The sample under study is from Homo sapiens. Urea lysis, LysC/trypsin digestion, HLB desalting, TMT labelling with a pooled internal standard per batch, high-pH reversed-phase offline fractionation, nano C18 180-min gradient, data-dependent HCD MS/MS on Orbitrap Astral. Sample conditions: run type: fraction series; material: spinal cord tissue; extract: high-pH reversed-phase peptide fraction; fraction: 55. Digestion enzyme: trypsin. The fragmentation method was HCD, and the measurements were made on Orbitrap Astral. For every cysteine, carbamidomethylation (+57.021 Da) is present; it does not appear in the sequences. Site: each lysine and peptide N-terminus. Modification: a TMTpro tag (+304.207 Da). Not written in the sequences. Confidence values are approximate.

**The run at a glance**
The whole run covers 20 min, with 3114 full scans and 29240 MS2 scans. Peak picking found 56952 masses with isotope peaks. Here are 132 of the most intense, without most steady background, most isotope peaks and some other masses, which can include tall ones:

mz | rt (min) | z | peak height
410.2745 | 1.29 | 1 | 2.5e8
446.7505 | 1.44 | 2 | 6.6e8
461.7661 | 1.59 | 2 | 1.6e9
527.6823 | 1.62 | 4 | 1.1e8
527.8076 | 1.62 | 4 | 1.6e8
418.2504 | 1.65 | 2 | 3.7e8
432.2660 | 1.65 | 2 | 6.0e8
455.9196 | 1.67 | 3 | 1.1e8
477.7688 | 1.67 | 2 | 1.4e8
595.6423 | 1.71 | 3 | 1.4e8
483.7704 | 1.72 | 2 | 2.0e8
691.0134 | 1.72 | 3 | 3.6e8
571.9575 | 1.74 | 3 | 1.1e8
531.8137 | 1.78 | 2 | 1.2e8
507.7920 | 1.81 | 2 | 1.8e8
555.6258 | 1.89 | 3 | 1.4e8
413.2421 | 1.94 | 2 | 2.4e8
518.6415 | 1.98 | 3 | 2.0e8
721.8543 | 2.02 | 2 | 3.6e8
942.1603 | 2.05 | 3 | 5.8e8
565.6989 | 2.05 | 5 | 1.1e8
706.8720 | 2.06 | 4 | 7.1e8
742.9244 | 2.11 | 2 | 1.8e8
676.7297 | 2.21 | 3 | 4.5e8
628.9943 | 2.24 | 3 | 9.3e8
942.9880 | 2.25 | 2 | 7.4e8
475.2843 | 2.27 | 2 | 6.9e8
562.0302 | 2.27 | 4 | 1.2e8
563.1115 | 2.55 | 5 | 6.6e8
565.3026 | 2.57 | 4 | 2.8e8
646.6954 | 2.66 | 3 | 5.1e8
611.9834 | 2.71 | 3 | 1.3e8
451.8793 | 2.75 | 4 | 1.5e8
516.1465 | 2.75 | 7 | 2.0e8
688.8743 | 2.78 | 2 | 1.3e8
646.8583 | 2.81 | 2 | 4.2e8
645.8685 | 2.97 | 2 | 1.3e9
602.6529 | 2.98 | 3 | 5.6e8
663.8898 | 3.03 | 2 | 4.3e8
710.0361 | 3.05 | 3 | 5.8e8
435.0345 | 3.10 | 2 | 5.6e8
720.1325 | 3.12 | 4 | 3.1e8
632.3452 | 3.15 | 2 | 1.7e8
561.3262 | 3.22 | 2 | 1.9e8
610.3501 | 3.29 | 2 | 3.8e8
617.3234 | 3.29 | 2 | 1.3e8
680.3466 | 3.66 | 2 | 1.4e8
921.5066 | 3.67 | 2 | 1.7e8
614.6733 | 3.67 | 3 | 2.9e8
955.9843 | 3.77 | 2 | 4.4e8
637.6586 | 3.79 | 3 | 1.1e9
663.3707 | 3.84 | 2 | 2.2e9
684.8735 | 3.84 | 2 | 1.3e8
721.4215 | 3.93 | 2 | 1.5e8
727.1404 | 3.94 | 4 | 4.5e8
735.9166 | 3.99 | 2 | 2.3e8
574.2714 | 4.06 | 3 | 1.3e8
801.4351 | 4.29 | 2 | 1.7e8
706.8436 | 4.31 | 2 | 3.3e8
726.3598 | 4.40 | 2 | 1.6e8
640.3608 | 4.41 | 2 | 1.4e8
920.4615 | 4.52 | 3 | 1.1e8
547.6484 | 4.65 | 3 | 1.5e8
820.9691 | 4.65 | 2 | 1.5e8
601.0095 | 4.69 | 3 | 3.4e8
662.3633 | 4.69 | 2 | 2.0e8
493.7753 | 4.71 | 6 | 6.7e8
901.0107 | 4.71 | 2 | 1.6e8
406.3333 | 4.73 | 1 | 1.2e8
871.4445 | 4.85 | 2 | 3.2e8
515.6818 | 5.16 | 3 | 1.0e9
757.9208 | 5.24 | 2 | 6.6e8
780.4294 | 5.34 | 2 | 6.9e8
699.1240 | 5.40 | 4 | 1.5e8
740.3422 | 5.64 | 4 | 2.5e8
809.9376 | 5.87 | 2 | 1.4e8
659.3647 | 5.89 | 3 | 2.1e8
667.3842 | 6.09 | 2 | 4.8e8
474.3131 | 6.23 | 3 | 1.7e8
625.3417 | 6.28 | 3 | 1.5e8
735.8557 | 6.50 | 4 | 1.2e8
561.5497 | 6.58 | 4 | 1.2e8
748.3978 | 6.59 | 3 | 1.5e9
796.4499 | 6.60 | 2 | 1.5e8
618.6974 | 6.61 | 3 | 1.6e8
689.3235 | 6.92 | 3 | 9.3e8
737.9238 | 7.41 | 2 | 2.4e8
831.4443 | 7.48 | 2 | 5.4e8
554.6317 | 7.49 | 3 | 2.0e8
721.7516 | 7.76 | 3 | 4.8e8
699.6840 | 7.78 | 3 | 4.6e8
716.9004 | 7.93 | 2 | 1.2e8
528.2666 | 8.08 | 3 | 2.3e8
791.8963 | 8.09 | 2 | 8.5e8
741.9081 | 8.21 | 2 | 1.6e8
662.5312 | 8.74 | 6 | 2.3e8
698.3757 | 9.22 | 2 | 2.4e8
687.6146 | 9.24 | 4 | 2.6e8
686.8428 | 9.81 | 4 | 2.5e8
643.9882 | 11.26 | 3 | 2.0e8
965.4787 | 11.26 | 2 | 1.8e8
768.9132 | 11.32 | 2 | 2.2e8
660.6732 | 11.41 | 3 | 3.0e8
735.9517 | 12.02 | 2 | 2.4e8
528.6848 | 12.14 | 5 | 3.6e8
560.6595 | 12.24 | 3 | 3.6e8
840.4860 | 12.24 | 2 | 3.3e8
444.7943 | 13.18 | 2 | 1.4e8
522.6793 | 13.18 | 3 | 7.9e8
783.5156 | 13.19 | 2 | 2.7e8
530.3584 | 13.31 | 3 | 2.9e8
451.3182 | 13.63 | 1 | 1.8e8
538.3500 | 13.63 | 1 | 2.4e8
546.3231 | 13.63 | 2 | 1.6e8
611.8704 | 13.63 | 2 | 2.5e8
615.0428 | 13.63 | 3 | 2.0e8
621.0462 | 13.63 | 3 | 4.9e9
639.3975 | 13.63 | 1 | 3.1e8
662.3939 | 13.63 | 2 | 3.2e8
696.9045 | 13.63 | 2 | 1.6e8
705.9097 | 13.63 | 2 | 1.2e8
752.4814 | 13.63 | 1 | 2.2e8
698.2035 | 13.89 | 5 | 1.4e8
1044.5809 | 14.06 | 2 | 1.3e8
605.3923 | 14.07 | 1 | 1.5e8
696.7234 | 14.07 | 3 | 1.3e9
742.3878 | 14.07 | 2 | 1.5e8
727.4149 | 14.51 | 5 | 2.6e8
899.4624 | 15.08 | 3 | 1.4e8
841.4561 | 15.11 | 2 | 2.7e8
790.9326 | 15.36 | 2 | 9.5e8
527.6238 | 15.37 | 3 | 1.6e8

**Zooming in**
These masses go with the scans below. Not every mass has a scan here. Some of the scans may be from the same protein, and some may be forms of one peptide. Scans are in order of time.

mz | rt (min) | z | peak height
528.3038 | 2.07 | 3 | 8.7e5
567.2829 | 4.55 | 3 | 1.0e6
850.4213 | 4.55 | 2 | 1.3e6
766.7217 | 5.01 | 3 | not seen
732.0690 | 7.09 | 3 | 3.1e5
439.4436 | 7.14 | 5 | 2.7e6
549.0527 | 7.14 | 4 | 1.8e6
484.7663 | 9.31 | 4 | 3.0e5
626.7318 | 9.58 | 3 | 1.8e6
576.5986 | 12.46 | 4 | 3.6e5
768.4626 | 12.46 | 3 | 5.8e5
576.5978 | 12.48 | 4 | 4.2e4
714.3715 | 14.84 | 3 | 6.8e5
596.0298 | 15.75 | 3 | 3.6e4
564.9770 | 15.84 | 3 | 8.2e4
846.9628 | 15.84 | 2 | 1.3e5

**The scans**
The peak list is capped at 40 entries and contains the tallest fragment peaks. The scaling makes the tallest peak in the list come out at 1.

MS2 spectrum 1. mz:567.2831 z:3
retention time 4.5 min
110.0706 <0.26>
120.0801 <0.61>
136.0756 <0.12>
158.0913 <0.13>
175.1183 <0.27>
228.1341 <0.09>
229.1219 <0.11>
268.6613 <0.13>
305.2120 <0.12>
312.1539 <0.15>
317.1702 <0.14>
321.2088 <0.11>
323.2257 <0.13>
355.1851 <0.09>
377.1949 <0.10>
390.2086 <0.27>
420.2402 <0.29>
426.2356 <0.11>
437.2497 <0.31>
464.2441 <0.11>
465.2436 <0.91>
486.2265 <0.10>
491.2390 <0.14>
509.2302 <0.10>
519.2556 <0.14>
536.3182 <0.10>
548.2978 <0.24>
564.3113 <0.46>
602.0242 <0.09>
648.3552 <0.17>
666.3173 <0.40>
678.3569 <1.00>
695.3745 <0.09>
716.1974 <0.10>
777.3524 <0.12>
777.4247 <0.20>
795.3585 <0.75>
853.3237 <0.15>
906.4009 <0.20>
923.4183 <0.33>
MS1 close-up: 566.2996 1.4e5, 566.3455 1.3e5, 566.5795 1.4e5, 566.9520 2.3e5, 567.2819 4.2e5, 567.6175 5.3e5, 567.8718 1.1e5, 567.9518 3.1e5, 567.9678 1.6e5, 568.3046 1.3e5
Labelled peaks:
| m/z | ion |
|---|---|
| 175.12 | y1 |
| 390.21 | y3 |
| 519.26 | y4 |
| 666.32 | y5 |
| 795.36 | y6 |
| 923.42 | y7 |
| 465.24 | b1 |
| 564.31 | b2 |
| 678.36 | b3 |
| 777.42 | b4 |
| 158.09 | y1-NH3 |
| 777.35 | y6-H2O |
| 437.25 | a1 |
| 536.32 | a2 |
| 228.13 | int. VQ |
| 120.08 | imm(F) |
| 305.21 | whole tag |
Possible peptides:
* CVNVQEFEQSR 0.99
Protein: Stonin-1 (STON1, Q9Y6Q2)

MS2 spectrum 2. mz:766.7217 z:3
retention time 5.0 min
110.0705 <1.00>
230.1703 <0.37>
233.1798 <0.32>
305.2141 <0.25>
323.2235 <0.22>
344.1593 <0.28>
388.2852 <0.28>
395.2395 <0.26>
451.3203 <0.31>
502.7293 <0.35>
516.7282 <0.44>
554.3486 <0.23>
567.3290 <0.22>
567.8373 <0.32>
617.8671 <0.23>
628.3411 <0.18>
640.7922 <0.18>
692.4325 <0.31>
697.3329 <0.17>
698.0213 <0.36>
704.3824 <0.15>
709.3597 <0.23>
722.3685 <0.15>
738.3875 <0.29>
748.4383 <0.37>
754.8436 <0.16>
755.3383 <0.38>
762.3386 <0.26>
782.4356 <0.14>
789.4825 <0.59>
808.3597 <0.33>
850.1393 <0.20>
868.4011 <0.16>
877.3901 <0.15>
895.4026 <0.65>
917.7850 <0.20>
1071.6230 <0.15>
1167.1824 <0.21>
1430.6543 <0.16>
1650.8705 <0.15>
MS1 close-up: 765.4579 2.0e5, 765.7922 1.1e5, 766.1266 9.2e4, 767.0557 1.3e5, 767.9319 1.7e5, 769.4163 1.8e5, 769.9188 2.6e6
Labelled peaks:
| m/z | ion |
|---|---|
| 451.32 | y1 |
| 692.43 | y4 |
| 789.48 | y5 |
| 395.24 | y5²⁺ |
| 808.36 | b5 |
| 895.40 | b6 |
| 516.73 | b7²⁺ |
| 640.79 | b9²⁺ |
| 697.33 | b10²⁺ |
| 754.84 | b11²⁺ |
| 877.39 | b6-H2O |
| 110.07 | imm(H) |
| 305.21 | whole tag |
| 755.34 | b11²⁺ isotope |
Possible peptides:
* DEGSDSHFTLDPPGSK with an M+1 precursor 0.99
Protein: Stonin-1 (STON1, Q9Y6Q2)

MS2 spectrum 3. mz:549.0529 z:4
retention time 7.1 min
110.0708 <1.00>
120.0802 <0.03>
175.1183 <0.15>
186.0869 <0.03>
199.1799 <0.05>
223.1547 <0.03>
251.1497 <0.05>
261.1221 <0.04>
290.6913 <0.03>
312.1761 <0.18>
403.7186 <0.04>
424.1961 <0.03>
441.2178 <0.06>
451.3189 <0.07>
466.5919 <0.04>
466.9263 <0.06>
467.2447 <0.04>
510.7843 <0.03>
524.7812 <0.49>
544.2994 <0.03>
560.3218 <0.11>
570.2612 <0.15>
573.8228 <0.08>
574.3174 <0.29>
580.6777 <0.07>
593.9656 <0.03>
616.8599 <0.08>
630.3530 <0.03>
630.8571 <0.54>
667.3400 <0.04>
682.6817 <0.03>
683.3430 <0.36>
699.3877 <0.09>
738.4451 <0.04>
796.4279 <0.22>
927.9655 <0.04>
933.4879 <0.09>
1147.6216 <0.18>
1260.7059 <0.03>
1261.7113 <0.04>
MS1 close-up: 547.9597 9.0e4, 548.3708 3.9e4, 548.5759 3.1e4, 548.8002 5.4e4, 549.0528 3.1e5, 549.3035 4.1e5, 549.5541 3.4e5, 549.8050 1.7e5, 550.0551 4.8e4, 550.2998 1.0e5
Labelled peaks:
| m/z | ion |
|---|---|
| 175.12 | y1 |
| 312.18 | y2 |
| 441.22 | y3 |
| 570.26 | y4 |
| 683.34 | y5 |
| 796.43 | y6 |
| 933.49 | y7 |
| 467.24 | y7²⁺ |
| 403.72 | b4²⁺ |
| 524.78 | b6²⁺ |
| 1147.62 | b7 |
| 574.32 | b7²⁺ |
| 1260.71 | b8 |
| 630.86 | b8²⁺ |
| 699.39 | b9²⁺ |
| 466.59 | b9³⁺ |
| 424.20 | y3-NH3 |
| 223.15 | int. IH-CO |
| 251.15 | int. IH |
| 110.07 | imm(H) |
| 466.93 | b9³⁺ isotope |
| 1261.71 | b8 isotope |
Possible peptides:
* TRDELEVIHLIEEHR 0.99
Protein: RNA-binding protein RO60 (RO60, P10155)

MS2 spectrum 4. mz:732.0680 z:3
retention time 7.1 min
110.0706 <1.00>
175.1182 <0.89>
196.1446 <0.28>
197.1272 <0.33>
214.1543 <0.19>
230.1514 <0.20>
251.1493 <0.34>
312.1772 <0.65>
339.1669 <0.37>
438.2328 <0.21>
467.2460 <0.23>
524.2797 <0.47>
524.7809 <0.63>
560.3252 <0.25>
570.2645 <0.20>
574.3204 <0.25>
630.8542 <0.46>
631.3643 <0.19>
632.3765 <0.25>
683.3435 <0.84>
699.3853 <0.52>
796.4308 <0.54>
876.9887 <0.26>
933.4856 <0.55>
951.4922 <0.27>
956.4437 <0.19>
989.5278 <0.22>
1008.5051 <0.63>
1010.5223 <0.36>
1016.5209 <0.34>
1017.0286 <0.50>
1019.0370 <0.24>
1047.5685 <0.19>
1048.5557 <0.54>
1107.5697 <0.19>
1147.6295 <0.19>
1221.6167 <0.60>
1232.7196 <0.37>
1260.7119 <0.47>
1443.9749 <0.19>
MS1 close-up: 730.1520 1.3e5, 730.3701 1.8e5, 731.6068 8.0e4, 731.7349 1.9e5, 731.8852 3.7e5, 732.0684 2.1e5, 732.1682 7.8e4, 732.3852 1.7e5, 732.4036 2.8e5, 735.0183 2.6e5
Labelled peaks:
| m/z | ion |
|---|---|
| 175.12 | y1 |
| 312.18 | y2 |
| 570.26 | y4 |
| 683.34 | y5 |
| 796.43 | y6 |
| 933.49 | y7 |
| 467.25 | y7²⁺ |
| 1048.56 | b6 |
| 524.78 | b6²⁺ |
| 1147.63 | b7 |
| 574.32 | b7²⁺ |
| 1260.71 | b8 |
| 630.85 | b8²⁺ |
| 699.39 | b9²⁺ |
| 876.99 | b12²⁺ |
| 1232.72 | a8 |
| 251.15 | int. IH |
| 110.07 | imm(H) |
Possible peptides:
* TRDELEVIHLIEEHR with an M+1 precursor 0.99
Protein: RNA-binding protein RO60 (RO60, P10155)

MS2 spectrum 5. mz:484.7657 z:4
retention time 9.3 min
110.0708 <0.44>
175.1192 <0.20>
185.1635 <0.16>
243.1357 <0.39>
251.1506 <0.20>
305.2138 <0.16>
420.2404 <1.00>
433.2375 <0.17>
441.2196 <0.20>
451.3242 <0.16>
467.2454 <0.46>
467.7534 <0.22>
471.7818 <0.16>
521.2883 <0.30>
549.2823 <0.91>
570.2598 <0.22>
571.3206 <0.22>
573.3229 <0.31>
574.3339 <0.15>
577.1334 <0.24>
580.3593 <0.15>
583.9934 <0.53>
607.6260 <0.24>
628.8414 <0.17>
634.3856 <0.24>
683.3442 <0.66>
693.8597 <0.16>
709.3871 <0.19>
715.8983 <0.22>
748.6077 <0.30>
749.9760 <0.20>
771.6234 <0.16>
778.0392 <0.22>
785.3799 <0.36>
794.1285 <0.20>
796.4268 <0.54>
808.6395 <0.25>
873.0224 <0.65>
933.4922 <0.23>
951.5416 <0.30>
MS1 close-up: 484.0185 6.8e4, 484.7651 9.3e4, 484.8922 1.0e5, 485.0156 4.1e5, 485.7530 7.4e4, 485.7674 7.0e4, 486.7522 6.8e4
Against scan 3, this peptide measures about 257.15 Da lighter. Shared peaks include that scan's y1, y3, y4, y5, y6, y7 and y7²⁺.
Labelled peaks:
| m/z | ion |
|---|---|
| 175.12 | y1 |
| 441.22 | y3 |
| 570.26 | y4 |
| 683.34 | y5 |
| 796.43 | y6 |
| 933.49 | y7 |
| 467.25 | y7²⁺ |
| 573.32 | y9²⁺ |
| 420.24 | b1 |
| 549.28 | b2 |
| 628.84 | y10-H2O²⁺ |
| 521.29 | a2 |
| 251.15 | int. IH |
| 110.07 | imm(H) |
| 305.21 | whole tag |
Possible peptides:
* DELEVIHLIEEHR 0.99
Protein: RNA-binding protein RO60 (RO60, P10155)

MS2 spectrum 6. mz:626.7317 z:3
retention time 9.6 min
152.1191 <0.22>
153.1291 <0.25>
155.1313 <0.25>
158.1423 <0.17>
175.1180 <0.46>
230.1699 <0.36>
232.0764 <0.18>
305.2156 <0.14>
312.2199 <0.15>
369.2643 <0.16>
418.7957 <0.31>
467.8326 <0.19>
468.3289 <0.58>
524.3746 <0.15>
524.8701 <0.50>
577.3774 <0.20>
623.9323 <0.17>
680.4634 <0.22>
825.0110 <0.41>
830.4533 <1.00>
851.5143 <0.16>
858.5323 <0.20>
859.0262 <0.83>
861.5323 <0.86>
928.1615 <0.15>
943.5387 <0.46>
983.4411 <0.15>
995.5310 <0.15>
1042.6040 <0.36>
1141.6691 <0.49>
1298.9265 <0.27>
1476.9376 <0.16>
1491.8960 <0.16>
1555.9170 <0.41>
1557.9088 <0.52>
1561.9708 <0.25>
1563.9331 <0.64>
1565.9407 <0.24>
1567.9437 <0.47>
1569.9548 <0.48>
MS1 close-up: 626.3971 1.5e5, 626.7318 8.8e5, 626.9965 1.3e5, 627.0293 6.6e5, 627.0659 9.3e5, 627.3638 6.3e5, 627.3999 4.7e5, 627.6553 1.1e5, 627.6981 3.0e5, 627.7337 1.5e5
Labelled peaks:
| m/z | ion |
|---|---|
| 175.12 | y1 |
| 830.45 | y7 |
| 943.54 | y8 |
| 1042.60 | y9 |
| 1141.67 | y10 |
| 369.26 | b1²⁺ |
| 418.80 | b2²⁺ |
| 468.33 | b3²⁺ |
| 524.87 | b4²⁺ |
| 680.46 | b7²⁺ |
| 305.22 | whole tag |
Possible peptides:
* KVVLPTLACLR 0.99
Protein: 1-phosphatidylinositol 4,5-bisphosphate phosphodiesterase beta-1 (PLCB1, Q9NQ66)

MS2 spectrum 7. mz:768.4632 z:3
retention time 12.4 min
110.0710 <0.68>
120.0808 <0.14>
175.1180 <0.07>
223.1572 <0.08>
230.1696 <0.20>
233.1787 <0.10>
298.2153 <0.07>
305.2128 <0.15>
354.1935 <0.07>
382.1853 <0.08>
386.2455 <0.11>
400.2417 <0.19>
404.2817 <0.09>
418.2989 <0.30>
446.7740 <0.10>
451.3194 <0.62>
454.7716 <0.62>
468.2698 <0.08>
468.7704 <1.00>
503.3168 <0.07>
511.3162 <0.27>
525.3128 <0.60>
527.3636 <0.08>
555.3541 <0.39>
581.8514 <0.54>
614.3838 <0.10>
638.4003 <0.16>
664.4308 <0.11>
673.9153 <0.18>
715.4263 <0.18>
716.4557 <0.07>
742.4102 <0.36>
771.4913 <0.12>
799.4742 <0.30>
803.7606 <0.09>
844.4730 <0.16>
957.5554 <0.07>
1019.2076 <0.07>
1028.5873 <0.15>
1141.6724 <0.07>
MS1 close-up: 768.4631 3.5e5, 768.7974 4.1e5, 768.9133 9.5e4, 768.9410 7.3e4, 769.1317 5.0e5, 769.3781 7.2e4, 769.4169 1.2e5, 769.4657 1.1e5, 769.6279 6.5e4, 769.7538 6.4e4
Labelled peaks:
| m/z | ion |
|---|---|
| 451.32 | y1 |
| 614.38 | y2 |
| 715.43 | y3 |
| 844.47 | y4 |
| 957.56 | y5 |
| 1028.59 | y6 |
| 1141.67 | y7 |
| 418.30 | b1 |
| 555.35 | b2 |
| 799.47 | b4 |
| 400.24 | b4²⁺ |
| 468.77 | b5²⁺ |
| 525.31 | b6²⁺ |
| 581.85 | b7²⁺ |
| 638.40 | b8²⁺ |
| 673.92 | b9²⁺ |
| 527.36 | a2 |
| 382.19 | int. HPF |
| 110.07 | imm(H) |
| 120.08 | imm(F) |
| 305.21 | whole tag |
Possible peptides:
* IHPFHILIALETYK 0.99
Protein: RNA-binding protein RO60 (RO60, P10155)

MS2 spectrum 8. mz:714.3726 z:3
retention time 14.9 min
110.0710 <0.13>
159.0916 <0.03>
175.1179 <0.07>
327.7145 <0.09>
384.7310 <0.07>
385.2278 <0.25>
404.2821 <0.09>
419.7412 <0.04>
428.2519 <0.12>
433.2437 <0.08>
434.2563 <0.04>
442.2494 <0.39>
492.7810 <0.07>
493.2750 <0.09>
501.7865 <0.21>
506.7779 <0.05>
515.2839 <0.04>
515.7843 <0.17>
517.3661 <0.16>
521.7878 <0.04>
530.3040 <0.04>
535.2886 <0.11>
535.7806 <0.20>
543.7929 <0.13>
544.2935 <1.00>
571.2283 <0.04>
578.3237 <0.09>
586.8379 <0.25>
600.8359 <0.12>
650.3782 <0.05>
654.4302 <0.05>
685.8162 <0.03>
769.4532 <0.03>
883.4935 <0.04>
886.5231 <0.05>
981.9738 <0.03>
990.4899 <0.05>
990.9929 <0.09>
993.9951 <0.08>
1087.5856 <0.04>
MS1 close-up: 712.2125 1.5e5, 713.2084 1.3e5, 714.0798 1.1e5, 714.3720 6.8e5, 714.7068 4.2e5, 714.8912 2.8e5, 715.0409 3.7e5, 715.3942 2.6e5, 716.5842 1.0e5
Labelled peaks:
| m/z | ion |
|---|---|
| 175.12 | y1 |
| 886.52 | y7 |
| 434.26 | b1 |
| 159.09 | imm(W) |
Possible peptides:
* EVLLDEDDDLWIALR and a sodium ion in place of a proton (+21.982 Da), position not fixed by the fragments 0.35
* anything else 0.65
Protein: Syntaxin-binding protein 1 (STXBP1, P61764), if the peptide is right

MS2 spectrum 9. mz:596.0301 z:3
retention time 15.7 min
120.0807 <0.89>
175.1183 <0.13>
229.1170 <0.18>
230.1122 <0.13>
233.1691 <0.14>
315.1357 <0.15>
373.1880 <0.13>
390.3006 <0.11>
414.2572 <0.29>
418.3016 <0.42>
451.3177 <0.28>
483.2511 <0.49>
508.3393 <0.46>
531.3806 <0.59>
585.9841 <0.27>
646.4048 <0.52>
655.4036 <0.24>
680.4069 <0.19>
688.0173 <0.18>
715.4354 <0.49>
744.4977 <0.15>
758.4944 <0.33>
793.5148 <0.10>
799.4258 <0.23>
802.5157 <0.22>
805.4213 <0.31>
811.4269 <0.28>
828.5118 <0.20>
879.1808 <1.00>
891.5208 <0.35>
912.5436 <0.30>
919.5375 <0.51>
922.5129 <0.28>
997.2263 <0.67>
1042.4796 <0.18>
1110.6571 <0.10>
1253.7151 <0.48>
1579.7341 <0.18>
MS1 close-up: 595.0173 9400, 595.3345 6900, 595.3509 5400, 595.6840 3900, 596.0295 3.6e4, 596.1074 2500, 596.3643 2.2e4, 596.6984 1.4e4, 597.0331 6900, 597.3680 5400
Labelled peaks:
| m/z | ion |
|---|---|
| 451.32 | y1 |
| 508.34 | y2 |
| 655.40 | y3 |
| 418.30 | b1 |
| 531.38 | b2 |
| 646.40 | b3 |
| 919.54 | b5 |
| 390.30 | a1 |
| 891.52 | a5 |
| 373.19 | int. LCV |
| 120.08 | imm(F) |
Possible peptides:
* ILDLCVLFGK 0.99
Protein: Activating signal cointegrator 1 complex subunit 2 (ASCC2, Q9H1I8)

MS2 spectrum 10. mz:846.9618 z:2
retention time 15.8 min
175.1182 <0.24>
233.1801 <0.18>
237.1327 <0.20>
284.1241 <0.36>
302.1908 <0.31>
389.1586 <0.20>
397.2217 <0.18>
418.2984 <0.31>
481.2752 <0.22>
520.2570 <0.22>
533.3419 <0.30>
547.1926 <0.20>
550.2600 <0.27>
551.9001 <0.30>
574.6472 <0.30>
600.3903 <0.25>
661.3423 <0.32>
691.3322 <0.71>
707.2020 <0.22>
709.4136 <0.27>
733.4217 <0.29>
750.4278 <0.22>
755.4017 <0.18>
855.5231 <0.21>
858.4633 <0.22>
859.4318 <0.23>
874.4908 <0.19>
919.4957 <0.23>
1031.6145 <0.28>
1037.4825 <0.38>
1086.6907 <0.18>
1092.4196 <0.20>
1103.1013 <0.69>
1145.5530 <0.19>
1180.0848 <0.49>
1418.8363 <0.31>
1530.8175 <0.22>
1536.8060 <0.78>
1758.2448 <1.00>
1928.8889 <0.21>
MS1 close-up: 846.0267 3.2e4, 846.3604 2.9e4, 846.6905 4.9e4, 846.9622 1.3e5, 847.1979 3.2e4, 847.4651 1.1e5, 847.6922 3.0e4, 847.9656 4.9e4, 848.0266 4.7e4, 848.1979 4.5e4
Labelled peaks:
| m/z | ion |
|---|---|
| 175.12 | y1 |
| 661.34 | y6 |
| 418.30 | b1 |
| 733.42 | b3 |
| 919.50 | b4 |
| 389.16 | y3-NH3 |
Possible peptides:
* IWEWLVGVACR 0.90
Protein: Zinc finger ZZ-type and EF-hand domain-containing protein 1 (ZZEF1, O43149)

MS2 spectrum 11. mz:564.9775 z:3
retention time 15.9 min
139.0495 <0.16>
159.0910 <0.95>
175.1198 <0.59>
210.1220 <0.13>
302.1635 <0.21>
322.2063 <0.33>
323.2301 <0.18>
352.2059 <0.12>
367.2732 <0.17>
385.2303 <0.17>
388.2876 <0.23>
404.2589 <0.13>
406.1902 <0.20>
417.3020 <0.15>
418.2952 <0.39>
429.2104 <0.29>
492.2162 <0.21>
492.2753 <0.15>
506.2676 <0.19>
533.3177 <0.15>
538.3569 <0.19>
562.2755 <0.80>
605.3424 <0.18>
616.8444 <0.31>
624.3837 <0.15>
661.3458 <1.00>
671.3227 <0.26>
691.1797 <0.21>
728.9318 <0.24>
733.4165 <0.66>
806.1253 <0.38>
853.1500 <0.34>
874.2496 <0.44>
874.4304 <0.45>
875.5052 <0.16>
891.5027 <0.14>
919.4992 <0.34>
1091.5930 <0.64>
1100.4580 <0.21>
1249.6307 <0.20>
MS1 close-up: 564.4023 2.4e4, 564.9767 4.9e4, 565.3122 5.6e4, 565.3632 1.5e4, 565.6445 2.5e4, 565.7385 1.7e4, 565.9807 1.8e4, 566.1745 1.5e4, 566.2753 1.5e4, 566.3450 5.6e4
Same neutral mass as scan 10, in a different charge state and at about the same time. Recurring here: that scan's b1, b3, b4, y1 and y6.
Labelled peaks:
| m/z | ion |
|---|---|
| 175.12 | y1 |
| 406.19 | y3 |
| 562.28 | y5 |
| 661.35 | y6 |
| 418.30 | b1 |
| 733.42 | b3 |
| 919.50 | b4 |
| 891.50 | a4 |
| 429.21 | int. EWL |
| 159.09 | imm(W) |
Possible peptides:
* IWEWLVGVACR 0.99
Protein: Zinc finger ZZ-type and EF-hand domain-containing protein 1 (ZZEF1, O43149)

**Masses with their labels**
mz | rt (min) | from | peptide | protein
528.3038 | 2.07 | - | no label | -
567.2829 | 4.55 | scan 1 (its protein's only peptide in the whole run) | CVNVQEFEQSR | STON1 (rests on one peptide)
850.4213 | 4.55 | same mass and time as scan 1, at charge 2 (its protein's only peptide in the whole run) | CVNVQEFEQSR | STON1 (rests on one peptide)
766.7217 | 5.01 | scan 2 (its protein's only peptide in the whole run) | DEGSDSHFTLDPPGSK with an M+1 precursor | STON1 (rests on one peptide)
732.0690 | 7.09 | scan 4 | TRDELEVIHLIEEHR with an M+1 precursor | RO60
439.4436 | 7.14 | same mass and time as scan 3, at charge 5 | TRDELEVIHLIEEHR | RO60
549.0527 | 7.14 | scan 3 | TRDELEVIHLIEEHR | RO60
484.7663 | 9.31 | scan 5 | DELEVIHLIEEHR | RO60
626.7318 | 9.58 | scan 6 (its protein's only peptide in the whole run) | KVVLPTLACLR | PLCB1 (rests on one peptide)
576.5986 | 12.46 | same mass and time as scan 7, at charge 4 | IHPFHILIALETYK | RO60
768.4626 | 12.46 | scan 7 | IHPFHILIALETYK | RO60
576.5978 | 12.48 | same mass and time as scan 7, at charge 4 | IHPFHILIALETYK | RO60
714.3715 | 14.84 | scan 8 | EVLLDEDDDLWIALR plus a sodium ion in place of a proton (+21.982 Da), site not determined (only a guess) | STXBP1, if the peptide is right
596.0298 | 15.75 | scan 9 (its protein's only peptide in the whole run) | ILDLCVLFGK | ASCC2 (rests on one peptide)
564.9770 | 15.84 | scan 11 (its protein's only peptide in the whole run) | IWEWLVGVACR | ZZEF1 (rests on one peptide)
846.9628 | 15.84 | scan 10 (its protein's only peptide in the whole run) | IWEWLVGVACR | ZZEF1 (rests on one peptide)

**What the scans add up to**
- Scans 1 and 2: 2 peptides of Stonin-1 (STON1, Q9Y6Q2). These scans cover residues 189-204 and 490-500 of its 735 residues.
- Scans 3, 4, 5 and 7: 3 peptides of RNA-binding protein RO60 (RO60, P10155). These scans cover residues 238-252 and 319-332 of its 538 residues.